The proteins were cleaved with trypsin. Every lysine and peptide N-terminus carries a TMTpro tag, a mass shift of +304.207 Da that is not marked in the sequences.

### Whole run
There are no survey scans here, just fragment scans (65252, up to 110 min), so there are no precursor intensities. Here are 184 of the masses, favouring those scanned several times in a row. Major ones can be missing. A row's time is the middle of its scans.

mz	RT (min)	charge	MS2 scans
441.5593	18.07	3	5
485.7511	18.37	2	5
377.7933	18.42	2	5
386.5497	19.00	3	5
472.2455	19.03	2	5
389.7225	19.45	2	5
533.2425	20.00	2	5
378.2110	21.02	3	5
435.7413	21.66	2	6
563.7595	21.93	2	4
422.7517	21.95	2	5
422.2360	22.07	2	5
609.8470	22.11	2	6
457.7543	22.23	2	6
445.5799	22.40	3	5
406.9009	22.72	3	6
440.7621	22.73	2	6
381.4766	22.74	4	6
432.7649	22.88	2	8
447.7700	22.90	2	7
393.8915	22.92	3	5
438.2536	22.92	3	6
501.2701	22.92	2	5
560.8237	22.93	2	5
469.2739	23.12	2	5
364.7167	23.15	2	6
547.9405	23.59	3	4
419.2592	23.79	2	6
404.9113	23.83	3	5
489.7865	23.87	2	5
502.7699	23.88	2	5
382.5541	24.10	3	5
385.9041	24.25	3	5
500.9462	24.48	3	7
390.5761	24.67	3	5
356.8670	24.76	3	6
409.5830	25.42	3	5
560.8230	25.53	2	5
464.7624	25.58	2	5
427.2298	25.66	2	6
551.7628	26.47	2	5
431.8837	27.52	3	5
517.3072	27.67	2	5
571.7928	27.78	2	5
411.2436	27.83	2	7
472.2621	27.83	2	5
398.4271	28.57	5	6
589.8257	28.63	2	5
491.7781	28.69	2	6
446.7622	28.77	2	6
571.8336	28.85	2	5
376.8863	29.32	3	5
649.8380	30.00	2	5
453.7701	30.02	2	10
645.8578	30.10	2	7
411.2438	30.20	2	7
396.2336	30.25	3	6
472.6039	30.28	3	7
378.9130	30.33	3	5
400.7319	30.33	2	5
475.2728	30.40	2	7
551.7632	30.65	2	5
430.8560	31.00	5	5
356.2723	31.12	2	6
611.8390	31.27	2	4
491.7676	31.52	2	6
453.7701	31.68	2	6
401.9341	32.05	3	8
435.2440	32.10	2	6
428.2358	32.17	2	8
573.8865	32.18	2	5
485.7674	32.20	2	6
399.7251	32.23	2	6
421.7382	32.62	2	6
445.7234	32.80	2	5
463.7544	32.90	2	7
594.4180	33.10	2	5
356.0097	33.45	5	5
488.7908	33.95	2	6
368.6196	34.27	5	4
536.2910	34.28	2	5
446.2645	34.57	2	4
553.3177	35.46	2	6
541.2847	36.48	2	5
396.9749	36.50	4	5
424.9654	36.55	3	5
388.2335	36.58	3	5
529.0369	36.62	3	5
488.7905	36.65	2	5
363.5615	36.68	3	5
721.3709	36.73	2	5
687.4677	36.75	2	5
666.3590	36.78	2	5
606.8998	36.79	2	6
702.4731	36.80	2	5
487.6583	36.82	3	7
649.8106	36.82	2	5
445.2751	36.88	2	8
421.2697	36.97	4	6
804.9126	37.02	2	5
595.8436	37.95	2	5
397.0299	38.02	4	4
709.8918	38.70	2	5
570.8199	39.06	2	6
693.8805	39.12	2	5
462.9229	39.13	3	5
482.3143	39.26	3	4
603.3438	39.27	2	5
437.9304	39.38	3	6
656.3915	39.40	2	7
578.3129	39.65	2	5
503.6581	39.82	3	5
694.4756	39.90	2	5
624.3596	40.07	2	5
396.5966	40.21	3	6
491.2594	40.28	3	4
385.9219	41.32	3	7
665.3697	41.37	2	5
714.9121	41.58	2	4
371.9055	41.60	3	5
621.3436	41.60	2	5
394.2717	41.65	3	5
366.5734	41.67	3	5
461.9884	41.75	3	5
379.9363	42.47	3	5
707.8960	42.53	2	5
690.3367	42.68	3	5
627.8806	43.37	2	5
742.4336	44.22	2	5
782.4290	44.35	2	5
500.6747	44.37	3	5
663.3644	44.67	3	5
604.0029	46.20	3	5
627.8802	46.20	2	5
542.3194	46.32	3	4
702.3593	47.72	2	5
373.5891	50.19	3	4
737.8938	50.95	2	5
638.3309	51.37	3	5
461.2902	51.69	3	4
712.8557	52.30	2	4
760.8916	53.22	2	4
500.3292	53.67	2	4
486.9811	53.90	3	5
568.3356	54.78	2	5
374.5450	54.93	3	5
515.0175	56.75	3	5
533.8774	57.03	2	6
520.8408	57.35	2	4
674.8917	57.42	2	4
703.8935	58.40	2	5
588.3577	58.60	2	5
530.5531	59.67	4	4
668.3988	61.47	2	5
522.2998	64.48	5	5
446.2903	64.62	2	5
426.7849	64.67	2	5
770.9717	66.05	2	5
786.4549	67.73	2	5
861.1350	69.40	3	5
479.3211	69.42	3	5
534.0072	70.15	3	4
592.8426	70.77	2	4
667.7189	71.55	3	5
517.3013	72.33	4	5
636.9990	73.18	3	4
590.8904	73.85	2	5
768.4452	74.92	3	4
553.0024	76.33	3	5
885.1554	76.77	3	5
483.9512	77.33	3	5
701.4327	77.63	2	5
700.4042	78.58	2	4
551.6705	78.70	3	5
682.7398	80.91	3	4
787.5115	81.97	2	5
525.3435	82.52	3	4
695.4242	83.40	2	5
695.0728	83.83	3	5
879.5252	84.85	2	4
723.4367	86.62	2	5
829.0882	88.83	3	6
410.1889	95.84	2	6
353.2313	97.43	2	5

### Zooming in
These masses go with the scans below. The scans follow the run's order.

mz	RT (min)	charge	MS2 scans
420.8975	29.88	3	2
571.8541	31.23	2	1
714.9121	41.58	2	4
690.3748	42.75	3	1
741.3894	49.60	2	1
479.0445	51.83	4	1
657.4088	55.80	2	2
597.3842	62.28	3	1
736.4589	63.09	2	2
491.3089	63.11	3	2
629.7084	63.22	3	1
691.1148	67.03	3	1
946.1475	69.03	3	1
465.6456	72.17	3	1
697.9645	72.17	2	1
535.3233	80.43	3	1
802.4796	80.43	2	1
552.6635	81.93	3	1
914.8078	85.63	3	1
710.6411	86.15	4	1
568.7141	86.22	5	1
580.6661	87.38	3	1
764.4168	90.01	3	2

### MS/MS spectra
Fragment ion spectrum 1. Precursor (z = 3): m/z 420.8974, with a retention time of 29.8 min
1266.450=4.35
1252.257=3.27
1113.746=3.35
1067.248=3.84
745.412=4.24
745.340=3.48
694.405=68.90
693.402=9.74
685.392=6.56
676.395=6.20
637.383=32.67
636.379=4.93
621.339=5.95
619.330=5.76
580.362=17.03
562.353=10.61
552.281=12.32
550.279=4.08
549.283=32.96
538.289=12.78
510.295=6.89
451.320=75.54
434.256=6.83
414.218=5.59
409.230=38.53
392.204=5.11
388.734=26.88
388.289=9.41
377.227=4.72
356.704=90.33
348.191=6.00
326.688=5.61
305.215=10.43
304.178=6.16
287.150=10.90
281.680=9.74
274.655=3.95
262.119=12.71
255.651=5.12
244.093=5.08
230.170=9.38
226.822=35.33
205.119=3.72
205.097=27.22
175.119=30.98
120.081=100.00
Proposed sequence: EDFRPHR [0.50]
Peak annotations: imm(F) at 120.081, y1 at 175.119, y3++ at 205.119, y4-NH3++ at 274.655, internal FR at 304.178, tag ion at 305.215, y5-NH3++ at 348.191, y5++ at 356.704, y3-NH3 at 392.204, y3 at 409.230, y6++ at 414.218, b1 at 434.256, internal FRPH at 538.289, b2 at 549.283

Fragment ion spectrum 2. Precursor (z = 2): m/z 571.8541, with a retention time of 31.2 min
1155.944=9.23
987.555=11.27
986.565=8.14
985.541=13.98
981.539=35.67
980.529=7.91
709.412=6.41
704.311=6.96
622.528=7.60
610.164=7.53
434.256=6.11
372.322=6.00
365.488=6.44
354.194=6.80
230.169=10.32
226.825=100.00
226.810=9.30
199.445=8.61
Proposed sequence: unknown

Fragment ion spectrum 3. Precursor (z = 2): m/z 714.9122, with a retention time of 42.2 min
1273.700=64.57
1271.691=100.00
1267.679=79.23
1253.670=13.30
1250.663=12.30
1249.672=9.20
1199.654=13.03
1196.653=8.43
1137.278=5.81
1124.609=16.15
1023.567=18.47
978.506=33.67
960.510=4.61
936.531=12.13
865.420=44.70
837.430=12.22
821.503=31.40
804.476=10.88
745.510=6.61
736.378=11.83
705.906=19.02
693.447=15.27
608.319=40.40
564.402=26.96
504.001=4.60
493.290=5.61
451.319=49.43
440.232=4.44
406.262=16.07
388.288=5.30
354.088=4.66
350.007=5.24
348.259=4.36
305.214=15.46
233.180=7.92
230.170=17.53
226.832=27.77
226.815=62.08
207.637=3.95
Proposed sequence: TSDQELK [0.99]
Peak annotations: tag ion at 305.214, b1 at 406.262, y1 at 451.319, b2 at 493.290, y2 at 564.402, b3 at 608.319, y3 at 693.447, prec-H2O++ at 705.906, b4 at 736.378, y4-NH3 at 804.476, y4 at 821.503, a5 at 837.430, b5 at 865.420, y5 at 936.531, b6 at 978.506, y6 at 1023.567

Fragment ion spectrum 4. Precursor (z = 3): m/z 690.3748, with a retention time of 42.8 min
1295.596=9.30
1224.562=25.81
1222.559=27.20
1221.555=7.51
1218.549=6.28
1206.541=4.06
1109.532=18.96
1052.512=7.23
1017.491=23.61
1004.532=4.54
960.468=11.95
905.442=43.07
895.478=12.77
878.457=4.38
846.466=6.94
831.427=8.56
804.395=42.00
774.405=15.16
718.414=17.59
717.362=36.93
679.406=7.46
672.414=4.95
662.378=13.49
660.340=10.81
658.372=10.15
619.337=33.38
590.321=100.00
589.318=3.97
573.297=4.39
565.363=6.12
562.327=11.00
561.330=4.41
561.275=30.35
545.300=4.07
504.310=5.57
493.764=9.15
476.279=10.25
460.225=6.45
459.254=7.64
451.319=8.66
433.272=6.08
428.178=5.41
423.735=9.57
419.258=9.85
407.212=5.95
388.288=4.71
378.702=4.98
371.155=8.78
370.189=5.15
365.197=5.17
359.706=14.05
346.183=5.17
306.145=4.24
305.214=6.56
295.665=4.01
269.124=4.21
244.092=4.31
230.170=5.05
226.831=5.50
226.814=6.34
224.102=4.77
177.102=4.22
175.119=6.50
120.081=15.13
Proposed sequence: QADVQASAVSENNK [0.99]
Peak annotations: tag ion at 305.214, b1 at 433.272, y1 at 451.319, b2 at 504.310, y2 at 565.363, b3 at 619.337, y3-NH3 at 662.378, y3 at 679.406, y12-H2O++ at 774.405, b5 at 846.466, y5-NH3 at 878.457, y5 at 895.478, b7 at 1004.532
Probable second peptide in the scan: NGNPSGEGFTSGVTNNGR (3+), giving y1 at 175.119, y3 at 346.183, y4 at 460.225, b2 at 476.279, y5 at 561.275, b3 at 590.321, y6 at 660.340, y7 at 717.362, y8 at 804.395, b6 at 831.427, y9 at 905.442, b7 at 960.468, b8 at 1017.491, y10 at 1052.512, y11 at 1109.532, y13 at 1295.596

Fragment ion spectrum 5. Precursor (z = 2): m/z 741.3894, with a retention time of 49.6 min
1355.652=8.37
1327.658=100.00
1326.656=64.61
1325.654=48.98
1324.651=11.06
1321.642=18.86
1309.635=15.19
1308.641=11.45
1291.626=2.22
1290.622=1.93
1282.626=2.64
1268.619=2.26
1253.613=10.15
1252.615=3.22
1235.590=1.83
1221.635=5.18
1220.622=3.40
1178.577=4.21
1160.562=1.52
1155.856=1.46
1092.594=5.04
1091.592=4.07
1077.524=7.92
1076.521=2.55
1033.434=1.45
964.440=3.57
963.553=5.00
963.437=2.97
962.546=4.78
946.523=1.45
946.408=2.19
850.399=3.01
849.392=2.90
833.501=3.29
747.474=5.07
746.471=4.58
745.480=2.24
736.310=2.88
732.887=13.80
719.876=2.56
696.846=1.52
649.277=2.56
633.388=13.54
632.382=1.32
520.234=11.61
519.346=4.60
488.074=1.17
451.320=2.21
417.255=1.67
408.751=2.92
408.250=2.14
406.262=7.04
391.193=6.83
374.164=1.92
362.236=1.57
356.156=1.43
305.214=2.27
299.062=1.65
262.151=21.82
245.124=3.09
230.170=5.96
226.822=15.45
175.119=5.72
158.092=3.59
Proposed sequence: TLNLSEEESR [0.99]
Peak annotations: y1-NH3 at 158.092, y1 at 175.119, y2-NH3 at 245.124, y2 at 262.151, tag ion at 305.214, y3-NH3 at 374.164, y3 at 391.193, b1 at 406.262, b2 at 519.346, y4 at 520.234, b3 at 633.388, y5 at 649.277, y6 at 736.310, b4 at 746.471, b5 at 833.501, y7 at 849.392, y7 M+1 at 850.399, y8-NH3 at 946.408, b6 at 962.546, y8 at 963.437, b6 M+1 at 963.553, y8 M+1 at 964.440, y9 at 1076.521, b7 at 1091.592, b7 M+1 at 1092.594, b8 at 1220.622

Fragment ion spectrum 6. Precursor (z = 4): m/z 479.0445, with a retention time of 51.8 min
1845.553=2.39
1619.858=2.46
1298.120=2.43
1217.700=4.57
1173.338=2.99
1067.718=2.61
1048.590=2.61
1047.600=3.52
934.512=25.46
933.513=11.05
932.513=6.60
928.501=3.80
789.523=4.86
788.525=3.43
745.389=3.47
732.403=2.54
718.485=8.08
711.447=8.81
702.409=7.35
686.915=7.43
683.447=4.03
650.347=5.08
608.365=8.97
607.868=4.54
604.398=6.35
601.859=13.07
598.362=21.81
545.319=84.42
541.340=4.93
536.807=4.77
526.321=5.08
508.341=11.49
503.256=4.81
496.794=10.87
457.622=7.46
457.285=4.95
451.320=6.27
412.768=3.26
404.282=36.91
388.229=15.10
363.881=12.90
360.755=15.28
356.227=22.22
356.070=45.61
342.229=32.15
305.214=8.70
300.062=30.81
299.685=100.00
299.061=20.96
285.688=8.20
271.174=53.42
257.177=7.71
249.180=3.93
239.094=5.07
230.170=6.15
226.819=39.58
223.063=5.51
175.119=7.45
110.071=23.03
Proposed sequence: VHGLLPGKDAAAR [0.99]
Peak annotations: imm(H) at 110.071, y1 at 175.119, b2++ at 271.174, b3++ at 299.685, tag ion at 305.214, b4++ at 356.227, y8+++ at 363.881, y4 at 388.229, b1 at 404.282, b5++ at 412.768, y7++ at 496.794, y5 at 503.256, y8-NH3++ at 536.807, b2 at 541.340, y8++ at 545.319, b3 at 598.362, y9++ at 601.859, a4 at 683.447, y11++ at 686.915, internal PGKD at 702.409, b4 at 711.447

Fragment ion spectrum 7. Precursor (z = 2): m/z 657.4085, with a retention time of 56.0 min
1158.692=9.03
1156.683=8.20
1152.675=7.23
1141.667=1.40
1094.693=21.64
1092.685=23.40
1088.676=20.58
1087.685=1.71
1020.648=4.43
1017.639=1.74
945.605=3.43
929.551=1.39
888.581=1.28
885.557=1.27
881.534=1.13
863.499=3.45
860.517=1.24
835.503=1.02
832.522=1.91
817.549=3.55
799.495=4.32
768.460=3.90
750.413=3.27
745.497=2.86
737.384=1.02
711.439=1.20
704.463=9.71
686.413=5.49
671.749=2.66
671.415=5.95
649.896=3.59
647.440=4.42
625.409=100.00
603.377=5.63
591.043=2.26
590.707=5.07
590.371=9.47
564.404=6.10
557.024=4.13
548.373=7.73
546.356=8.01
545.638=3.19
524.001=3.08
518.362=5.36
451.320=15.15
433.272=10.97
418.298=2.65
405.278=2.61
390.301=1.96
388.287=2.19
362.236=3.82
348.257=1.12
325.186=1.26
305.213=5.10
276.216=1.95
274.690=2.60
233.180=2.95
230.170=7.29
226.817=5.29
Proposed sequence: GAIGM[Oxidation]LK [0.75] or GALGM[Oxidation]LK [0.25]
I/L variants: identical fragment masses.
Peak annotations for the leading candidate: tag ion at 305.213, b1 at 362.236, a2 at 405.278, b2 at 433.272, y1 at 451.320, a3 at 518.362, b3 at 546.356, y2 at 564.404, b4 at 603.377, prec-CH4SO++ at 625.409, y3-CH4SO at 647.440, b5-CH4SO at 686.413, y4-CH4SO at 704.463, y3 at 711.439, b5 at 750.413, y4 at 768.460, b6-CH4SO at 799.495, y5-CH4SO at 817.549, a6 at 835.503, b6 at 863.499, y6-CH4SO at 888.581

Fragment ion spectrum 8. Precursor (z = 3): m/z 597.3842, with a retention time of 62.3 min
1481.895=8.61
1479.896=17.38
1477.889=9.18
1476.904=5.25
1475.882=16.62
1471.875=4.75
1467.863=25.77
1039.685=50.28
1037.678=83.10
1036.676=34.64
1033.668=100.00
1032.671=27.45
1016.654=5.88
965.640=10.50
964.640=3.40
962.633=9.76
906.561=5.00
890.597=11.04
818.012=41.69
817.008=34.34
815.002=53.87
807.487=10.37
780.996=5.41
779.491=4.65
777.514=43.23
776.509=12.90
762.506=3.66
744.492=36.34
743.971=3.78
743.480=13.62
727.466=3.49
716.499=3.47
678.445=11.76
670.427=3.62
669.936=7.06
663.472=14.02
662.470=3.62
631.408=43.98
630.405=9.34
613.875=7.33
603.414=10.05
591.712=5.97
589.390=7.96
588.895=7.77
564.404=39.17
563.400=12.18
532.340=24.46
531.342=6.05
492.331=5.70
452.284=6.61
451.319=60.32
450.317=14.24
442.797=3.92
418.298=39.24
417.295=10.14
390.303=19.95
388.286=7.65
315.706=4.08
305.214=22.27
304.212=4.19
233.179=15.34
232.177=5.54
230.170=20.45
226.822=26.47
Proposed sequence: FKVENIK [0.99]
Peak annotations: tag ion at 305.214, b2++ at 442.797, y1 at 451.319, b1 at 452.284, b3++ at 492.331, y2 at 564.404, prec-NH3+++ at 591.712, b5++ at 613.875, y6++ at 669.936, y3 at 678.445, y4 at 807.487, y5 at 906.561, b3-H2O at 965.640

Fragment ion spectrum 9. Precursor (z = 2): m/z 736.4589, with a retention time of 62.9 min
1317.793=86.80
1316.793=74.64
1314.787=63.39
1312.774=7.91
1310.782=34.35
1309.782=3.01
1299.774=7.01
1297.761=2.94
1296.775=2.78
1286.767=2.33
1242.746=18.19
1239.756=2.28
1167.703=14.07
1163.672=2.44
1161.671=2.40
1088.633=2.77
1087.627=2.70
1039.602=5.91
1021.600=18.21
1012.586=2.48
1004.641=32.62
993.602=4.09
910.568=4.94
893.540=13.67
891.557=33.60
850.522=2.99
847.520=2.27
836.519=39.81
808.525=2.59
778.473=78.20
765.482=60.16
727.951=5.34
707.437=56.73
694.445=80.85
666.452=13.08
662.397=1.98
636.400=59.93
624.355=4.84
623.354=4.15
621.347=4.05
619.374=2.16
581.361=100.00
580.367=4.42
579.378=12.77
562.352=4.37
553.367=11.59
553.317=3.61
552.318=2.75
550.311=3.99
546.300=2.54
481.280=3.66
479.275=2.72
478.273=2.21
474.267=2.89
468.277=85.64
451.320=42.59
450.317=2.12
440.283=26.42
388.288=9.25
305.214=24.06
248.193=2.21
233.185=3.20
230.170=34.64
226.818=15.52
Proposed sequence: YLIAAGQK [0.99]
Peak annotations: tag ion at 305.214, a1 at 440.283, y1 at 451.320, b1 at 468.277, a2 at 553.367, y2-NH3 at 562.352, y2 at 579.378, b2 at 581.361, y3-NH3 at 619.374, y3 at 636.400, a3 at 666.452, b3 at 694.445, y4 at 707.437, prec-NH3++ at 727.951, b4 at 765.482, y5 at 778.473, a5 at 808.525, b5 at 836.519, y6 at 891.557, b6 at 893.540, a7 at 993.602, y7 at 1004.641, b7 at 1021.600

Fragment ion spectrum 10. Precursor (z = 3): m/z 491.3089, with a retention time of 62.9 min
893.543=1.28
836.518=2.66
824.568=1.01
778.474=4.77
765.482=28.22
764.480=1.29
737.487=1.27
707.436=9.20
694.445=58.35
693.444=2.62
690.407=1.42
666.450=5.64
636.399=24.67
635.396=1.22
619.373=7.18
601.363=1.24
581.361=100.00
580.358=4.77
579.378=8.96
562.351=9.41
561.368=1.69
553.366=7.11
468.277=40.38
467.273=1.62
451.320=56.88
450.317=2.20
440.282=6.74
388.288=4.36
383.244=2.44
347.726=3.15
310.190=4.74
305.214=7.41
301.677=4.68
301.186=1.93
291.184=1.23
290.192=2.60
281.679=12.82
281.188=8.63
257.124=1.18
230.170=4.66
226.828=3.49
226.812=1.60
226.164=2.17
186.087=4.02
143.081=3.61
Same neutral mass as scan 9, in a different charge state and at about the same time. Recurring here: scan 9's b4, b5, b6, y1, y2, y3, y4 and y5.
Proposed sequence: YLIAAGQK [0.99]
Peak annotations: internal AA at 143.081, internal GQ at 186.087, y1++ at 226.164, internal AGQ at 257.124, y2-NH3++ at 281.679, y2++ at 290.192, tag ion at 305.214, y3-NH3++ at 310.190, a1 at 440.282, y1 at 451.320, b1 at 468.277, a2 at 553.366, y2-H2O at 561.368, y2-NH3 at 562.351, y2 at 579.378, b2 at 581.361, y3-NH3 at 619.373, y3 at 636.399, a3 at 666.450, y4-NH3 at 690.407, b3 at 694.445, y4 at 707.436, a4 at 737.487, b4 at 765.482, y5 at 778.474, b5 at 836.518, b6 at 893.543

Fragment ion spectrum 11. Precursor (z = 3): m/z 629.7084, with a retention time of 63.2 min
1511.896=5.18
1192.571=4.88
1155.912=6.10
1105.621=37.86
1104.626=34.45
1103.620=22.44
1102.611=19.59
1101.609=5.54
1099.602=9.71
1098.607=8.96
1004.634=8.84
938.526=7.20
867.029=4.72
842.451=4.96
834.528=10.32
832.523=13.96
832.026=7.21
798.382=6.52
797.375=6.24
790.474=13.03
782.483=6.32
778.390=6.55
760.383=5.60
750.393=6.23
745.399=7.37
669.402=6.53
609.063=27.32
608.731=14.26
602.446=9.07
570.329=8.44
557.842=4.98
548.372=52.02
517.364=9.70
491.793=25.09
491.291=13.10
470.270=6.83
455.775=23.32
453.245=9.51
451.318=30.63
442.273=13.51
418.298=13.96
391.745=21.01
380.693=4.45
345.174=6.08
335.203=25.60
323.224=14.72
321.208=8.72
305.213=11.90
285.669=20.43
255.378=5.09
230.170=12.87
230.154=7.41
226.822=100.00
Proposed sequence: HQVLQAMNLPK [0.99]
Peak annotations: b2++ at 285.669, tag ion at 305.213, b3++ at 335.203, b4++ at 391.745, b1 at 442.273, y1 at 451.318, b5++ at 455.775, b6++ at 491.291, y2 at 548.372, b2 at 570.329, b3 at 669.402, b4 at 782.483

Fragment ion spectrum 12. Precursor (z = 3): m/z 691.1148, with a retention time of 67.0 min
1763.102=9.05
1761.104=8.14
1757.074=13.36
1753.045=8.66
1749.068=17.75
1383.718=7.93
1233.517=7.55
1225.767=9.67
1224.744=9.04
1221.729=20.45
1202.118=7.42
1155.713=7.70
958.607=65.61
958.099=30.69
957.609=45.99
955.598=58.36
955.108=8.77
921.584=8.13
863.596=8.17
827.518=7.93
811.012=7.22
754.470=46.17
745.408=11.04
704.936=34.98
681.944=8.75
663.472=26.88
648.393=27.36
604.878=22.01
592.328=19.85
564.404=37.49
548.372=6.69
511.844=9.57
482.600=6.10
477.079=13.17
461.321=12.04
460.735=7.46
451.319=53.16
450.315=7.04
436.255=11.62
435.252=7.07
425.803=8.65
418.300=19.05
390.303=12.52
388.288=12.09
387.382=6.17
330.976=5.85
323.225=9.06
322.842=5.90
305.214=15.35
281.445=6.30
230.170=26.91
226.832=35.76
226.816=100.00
Proposed sequence: IKATGESIVLK [0.99]
Peak annotations: tag ion at 305.214, a1 at 390.303, b1 at 418.300, b2++ at 425.803, y1 at 451.319, b3++ at 461.321, b4++ at 511.844, y2 at 564.404, b6++ at 604.878, b7++ at 648.393, y3 at 663.472, b8++ at 704.936, b9++ at 754.470, b10++ at 811.012, y10++ at 827.518, y9 at 1221.729

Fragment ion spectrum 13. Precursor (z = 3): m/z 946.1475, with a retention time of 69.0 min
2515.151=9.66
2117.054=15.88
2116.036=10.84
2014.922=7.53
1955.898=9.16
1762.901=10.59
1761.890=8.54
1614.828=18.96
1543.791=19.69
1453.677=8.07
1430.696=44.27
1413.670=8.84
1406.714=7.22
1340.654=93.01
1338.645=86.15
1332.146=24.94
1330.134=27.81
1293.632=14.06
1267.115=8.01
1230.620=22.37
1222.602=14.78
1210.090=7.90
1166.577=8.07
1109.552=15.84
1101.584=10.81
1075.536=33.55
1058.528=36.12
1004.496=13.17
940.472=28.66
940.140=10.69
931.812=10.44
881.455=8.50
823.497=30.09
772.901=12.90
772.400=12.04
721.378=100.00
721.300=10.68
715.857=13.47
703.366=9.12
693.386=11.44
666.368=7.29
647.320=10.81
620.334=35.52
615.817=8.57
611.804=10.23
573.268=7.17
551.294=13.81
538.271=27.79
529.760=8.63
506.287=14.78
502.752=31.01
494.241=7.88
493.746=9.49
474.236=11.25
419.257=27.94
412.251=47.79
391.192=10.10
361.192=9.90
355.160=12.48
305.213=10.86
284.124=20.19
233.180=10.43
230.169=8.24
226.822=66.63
Proposed sequence: NSNTPEGAFAIAEEYDKSER [0.99]
Peak annotations: internal PEG at 284.124, tag ion at 305.213, internal PEGA at 355.160, y3 at 391.192, y4++ at 412.251, b1 at 419.257, b2 at 506.287, y6++ at 551.294, internal PEGAFA at 573.268, y7++ at 615.817, b3 at 620.334, a4 at 693.386, b4-H2O at 703.366, y9++ at 715.857, b4 at 721.378, y10++ at 772.400, y10++ M+1 at 772.901, y4 at 823.497, y12++ at 881.455, prec-H2O+++ at 940.140, prec-NH3+++ at 940.472, b7 at 1004.496, y16++ at 1058.528, b8 at 1075.536, y6 at 1101.584, b9 at 1222.602, y7 at 1230.620, b18++ at 1267.115, b10 at 1293.632, b11 at 1406.714, y9-NH3 at 1413.670, y9 at 1430.696, y10 at 1543.791, y11 at 1614.828, y12 at 1761.890, y12 M+1 at 1762.901, y16 at 2116.036, y16 M+1 at 2117.054

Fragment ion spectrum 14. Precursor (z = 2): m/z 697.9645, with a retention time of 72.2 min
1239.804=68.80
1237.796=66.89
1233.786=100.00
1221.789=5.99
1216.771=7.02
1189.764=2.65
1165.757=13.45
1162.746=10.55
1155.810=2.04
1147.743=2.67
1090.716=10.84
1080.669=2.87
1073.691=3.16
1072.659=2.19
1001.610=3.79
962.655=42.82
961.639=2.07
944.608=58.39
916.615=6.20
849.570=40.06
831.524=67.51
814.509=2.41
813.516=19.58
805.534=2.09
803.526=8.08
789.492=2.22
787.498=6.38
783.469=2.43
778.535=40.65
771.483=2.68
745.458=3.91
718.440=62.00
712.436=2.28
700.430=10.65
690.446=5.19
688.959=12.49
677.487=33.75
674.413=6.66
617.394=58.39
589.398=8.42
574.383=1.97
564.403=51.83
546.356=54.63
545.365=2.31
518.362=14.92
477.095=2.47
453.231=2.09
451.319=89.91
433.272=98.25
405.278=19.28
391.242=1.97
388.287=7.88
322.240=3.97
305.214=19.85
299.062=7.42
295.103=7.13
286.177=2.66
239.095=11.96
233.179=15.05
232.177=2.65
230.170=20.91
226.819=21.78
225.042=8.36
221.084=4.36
Proposed sequence: QLATLIK [0.90] or QLATLLK [0.05]
I/L variants: identical fragment masses.
Peak annotations for the leading candidate: internal LAT at 286.177, tag ion at 305.214, a1 at 405.278, b1 at 433.272, y1 at 451.319, a2 at 518.362, b2 at 546.356, y2 at 564.403, a3 at 589.398, b3 at 617.394, y3 at 677.487, prec-H2O++ at 688.959, a4 at 690.446, b4-H2O at 700.430, b4 at 718.440, y4 at 778.535, a5 at 803.526, b5-H2O at 813.516, b5 at 831.524, y5 at 849.570, a6 at 916.615, b6 at 944.608, y6 at 962.655

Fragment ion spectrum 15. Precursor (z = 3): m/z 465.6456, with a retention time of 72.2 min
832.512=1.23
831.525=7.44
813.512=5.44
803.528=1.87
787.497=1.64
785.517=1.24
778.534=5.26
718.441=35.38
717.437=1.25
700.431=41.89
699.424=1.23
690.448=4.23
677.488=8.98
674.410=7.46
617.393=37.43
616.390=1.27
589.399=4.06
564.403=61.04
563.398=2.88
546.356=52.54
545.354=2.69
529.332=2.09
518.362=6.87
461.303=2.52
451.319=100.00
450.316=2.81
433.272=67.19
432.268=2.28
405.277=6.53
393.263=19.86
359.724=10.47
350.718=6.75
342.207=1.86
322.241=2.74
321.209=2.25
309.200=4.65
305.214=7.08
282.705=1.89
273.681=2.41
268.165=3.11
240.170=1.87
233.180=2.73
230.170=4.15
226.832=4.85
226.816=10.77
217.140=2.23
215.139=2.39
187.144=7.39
Same neutral mass as scan 14, in a different charge state and at about the same time. Shared peaks include scan 14's b2, b3, b4, b5, y1, y2, y3 and y4.
Proposed sequence: QLATLIK [0.90] or QLATLLK [0.05]
I/L variants: identical fragment masses.
Peak annotations for the leading candidate: internal TL-CO at 187.144, internal TL at 215.139, y2++ at 282.705, tag ion at 305.214, a1 at 405.277, b1 at 433.272, y1 at 451.319, a2 at 518.362, b2-NH3 at 529.332, b2 at 546.356, y2 at 564.403, a3 at 589.399, b3 at 617.393, y3 at 677.488, a4 at 690.448, b4-H2O at 700.431, b4 at 718.441, y4 at 778.534, a5 at 803.528, b5-H2O at 813.512, b5 at 831.525

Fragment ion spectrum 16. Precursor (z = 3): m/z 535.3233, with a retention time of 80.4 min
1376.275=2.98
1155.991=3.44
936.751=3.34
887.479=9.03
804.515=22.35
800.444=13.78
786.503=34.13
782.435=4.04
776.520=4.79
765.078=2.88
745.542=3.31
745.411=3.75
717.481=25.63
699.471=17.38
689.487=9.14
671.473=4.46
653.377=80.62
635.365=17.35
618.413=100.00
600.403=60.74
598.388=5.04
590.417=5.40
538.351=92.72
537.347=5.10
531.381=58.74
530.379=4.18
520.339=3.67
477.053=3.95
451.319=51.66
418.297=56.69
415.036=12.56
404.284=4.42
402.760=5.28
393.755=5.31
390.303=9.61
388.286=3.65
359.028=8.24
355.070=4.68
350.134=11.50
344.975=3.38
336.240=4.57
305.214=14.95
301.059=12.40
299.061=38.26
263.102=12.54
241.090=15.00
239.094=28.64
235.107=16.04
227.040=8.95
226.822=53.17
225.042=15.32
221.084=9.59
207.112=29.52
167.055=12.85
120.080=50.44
Proposed sequence: LLSVSFDSK [0.99]
Peak annotations: imm(F) at 120.080, internal SF-CO at 207.112, internal SF at 235.107, internal FD at 263.102, tag ion at 305.214, internal SFD at 350.134, a1 at 390.303, b1 at 418.297, y1 at 451.319, y2-H2O at 520.339, b2 at 531.381, y2 at 538.351, a3 at 590.417, b3-H2O at 600.403, b3 at 618.413, y3-H2O at 635.365, y3 at 653.377, a4 at 689.487, b4-H2O at 699.471, b4 at 717.481, a5 at 776.520, y4-H2O at 782.435, b5-H2O at 786.503, y4 at 800.444, b5 at 804.515, y5 at 887.479

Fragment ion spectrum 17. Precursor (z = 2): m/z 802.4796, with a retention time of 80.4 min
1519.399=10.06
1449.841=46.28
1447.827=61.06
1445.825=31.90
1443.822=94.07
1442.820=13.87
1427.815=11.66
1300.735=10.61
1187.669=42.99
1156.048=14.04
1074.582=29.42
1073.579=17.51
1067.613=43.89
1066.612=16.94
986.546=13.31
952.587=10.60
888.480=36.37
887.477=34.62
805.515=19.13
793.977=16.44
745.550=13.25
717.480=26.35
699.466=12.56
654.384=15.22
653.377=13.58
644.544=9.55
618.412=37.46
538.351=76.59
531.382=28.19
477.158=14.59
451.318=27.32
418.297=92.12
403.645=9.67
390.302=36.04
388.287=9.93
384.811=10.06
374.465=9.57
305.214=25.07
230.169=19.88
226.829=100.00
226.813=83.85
The same neutral mass as scan 16, in a different charge state and at about the same time. Recurring here: that scan's b1, b2, b3, b4, y1, y2, y3 and y5.
Proposed sequence: LLSVSFDSK [0.99]
Peak annotations: tag ion at 305.214, a1 at 390.302, b1 at 418.297, y1 at 451.318, b2 at 531.382, y2 at 538.351, b3 at 618.412, y3 at 653.377, b4-H2O at 699.466, b4 at 717.480, y5 at 887.477, y5 M+1 at 888.480, y6 at 986.546, b7 at 1066.612, y7 at 1073.579

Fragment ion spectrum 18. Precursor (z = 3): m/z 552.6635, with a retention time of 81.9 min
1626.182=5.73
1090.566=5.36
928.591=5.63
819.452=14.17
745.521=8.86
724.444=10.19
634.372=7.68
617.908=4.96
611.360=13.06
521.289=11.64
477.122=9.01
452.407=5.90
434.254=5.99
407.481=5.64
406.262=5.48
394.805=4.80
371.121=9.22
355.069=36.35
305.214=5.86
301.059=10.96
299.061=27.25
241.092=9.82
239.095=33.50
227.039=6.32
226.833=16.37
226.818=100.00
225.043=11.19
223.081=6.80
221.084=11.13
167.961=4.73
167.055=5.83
Proposed sequence: ESIGQLISVLHR [0.99]
Peak annotations: tag ion at 305.214, a1 at 406.262, b1 at 434.254, b2 at 521.289, y5 at 611.360, b3 at 634.372, y6 at 724.444, b5 at 819.452

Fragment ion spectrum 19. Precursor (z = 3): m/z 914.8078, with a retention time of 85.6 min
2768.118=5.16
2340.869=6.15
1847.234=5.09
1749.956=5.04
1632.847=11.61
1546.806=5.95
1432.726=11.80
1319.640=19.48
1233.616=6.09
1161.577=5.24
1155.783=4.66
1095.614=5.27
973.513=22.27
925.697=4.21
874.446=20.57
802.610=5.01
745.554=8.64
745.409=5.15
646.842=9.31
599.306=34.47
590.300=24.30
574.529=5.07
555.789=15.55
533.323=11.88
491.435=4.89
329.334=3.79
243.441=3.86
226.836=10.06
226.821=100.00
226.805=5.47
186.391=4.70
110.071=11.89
Proposed sequence: EVPDEVHSIISATNEAVTEEIR [0.90]
Peak annotations: imm(H) at 110.071, b2 at 533.323, b7++ at 555.789, b8-H2O++ at 590.300, b8++ at 599.306, b9-H2O++ at 646.842, b4 at 745.409, b5 at 874.446, b6 at 973.513, y10 at 1161.577, y12 at 1319.640, y13 at 1432.726, y15 at 1632.847

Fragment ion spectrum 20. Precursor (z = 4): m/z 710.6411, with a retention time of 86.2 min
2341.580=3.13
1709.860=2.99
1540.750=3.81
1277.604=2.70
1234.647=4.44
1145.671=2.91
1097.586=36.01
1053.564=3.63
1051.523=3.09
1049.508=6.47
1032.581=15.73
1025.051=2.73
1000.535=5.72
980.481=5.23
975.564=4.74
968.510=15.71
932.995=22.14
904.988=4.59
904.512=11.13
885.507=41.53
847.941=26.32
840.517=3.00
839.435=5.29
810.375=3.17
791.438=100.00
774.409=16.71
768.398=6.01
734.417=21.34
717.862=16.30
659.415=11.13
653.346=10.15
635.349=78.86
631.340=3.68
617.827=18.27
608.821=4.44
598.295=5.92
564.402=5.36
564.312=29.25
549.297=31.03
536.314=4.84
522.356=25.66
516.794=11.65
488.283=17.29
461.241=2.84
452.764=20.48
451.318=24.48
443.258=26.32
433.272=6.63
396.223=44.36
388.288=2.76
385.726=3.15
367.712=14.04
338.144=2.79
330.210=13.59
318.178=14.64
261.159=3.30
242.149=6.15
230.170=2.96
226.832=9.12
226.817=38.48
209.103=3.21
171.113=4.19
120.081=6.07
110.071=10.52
Proposed sequence: AGMAVGLAGLFIEAHPDPEHAK [0.99]
Peak annotations: imm(H) at 110.071, imm(F) at 120.081, internal AV at 171.113, internal AH at 209.103, internal GLA at 242.149, internal LF at 261.159, internal GLF at 318.178, y3++ at 330.210, internal EAH at 338.144, y4-H2O++ at 385.726, b2 at 433.272, y5++ at 443.258, y1 at 451.318, internal FIEA at 461.241, y2 at 522.356, a3 at 536.314, y7++ at 549.297, b3 at 564.312, y8-H2O++ at 608.821, y8++ at 617.827, b4 at 635.349, y9++ at 653.346, y3 at 659.415, y10++ at 717.862, b5 at 734.417, y11++ at 774.409, b6 at 791.438, y12-NH3++ at 839.435, y12++ at 847.941, y5 at 885.507, y14++ at 932.995, y15++ at 968.510, b8 at 975.564, y6 at 1000.535, y16++ at 1025.051, b9 at 1032.581, y17++ at 1053.564, y7 at 1097.586, b10 at 1145.671, y8 at 1234.647

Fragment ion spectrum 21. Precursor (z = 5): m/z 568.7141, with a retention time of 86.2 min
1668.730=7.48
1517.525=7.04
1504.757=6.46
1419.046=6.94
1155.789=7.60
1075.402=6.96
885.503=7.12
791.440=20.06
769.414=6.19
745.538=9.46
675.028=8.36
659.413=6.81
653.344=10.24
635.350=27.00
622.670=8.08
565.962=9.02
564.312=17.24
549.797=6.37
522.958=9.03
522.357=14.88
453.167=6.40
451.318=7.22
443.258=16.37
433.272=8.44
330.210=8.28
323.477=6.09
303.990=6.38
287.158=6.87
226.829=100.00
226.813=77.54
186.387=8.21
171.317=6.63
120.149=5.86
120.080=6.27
Same neutral mass as scan 20, at another charge and at about the same time. Shared peaks include that scan's b6, y1, y2, y3, y3++, y5, y5++ and y9++.
Proposed sequence: AGMAVGLAGLFIEAHPDPEHAK [0.90]
Peak annotations: imm(F) at 120.080, y3++ at 330.210, b2 at 433.272, y5++ at 443.258, y1 at 451.318, y2 at 522.357, b3 at 564.312, b4 at 635.350, y9++ at 653.344, y3 at 659.413, b6 at 791.440, y5 at 885.503

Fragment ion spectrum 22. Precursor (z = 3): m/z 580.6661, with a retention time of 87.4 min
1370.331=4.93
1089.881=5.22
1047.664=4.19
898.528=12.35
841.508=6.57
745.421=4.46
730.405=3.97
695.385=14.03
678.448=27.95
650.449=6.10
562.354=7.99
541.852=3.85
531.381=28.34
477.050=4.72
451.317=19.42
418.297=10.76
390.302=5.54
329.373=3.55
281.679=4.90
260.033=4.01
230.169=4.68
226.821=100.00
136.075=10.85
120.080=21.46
Proposed sequence: ILFYGFDEK [0.99]
Peak annotations: imm(F) at 120.080, imm(Y) at 136.075, y2-H2O++ at 281.679, a1 at 390.302, b1 at 418.297, y1 at 451.317, b2 at 531.381, y2-H2O at 562.354, a3 at 650.449, b3 at 678.448, y3 at 695.385, b4 at 841.508, b5 at 898.528

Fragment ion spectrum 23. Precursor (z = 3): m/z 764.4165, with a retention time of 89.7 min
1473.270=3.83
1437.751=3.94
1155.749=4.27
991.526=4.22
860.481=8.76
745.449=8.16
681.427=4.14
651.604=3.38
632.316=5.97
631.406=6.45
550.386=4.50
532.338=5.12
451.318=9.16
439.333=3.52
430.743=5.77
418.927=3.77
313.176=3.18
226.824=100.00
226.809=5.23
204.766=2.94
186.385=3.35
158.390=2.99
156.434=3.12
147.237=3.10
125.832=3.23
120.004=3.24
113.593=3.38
Proposed sequence: NLVNDMSNAVTFMVK [0.99]
Peak annotations: y1 at 451.318, b2 at 532.338, y2 at 550.386, b3 at 631.406, y3 at 681.427, b4 at 745.449, b5 at 860.481, b6 at 991.526

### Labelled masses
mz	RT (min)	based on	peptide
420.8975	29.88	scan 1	EDFRPHR (uncertain)
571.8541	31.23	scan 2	no label
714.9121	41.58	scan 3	TSDQELK
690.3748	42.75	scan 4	QADVQASAVSENNK
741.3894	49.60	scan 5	TLNLSEEESR
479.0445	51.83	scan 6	VHGLLPGKDAAAR
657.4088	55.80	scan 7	GAIGM[Oxidation]LK (I or L uncertain)
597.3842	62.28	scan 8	FKVENIK
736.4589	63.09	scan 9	YLIAAGQK
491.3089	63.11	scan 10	YLIAAGQK
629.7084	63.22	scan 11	HQVLQAMNLPK
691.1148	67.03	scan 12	IKATGESIVLK
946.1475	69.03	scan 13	NSNTPEGAFAIAEEYDKSER
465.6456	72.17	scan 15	QLATLIK
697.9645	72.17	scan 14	QLATLIK
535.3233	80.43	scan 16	LLSVSFDSK
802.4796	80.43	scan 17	LLSVSFDSK
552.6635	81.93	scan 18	ESIGQLISVLHR
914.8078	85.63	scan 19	EVPDEVHSIISATNEAVTEEIR
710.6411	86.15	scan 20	AGMAVGLAGLFIEAHPDPEHAK
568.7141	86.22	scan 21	AGMAVGLAGLFIEAHPDPEHAK
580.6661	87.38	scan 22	ILFYGFDEK
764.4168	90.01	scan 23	NLVNDMSNAVTFMVK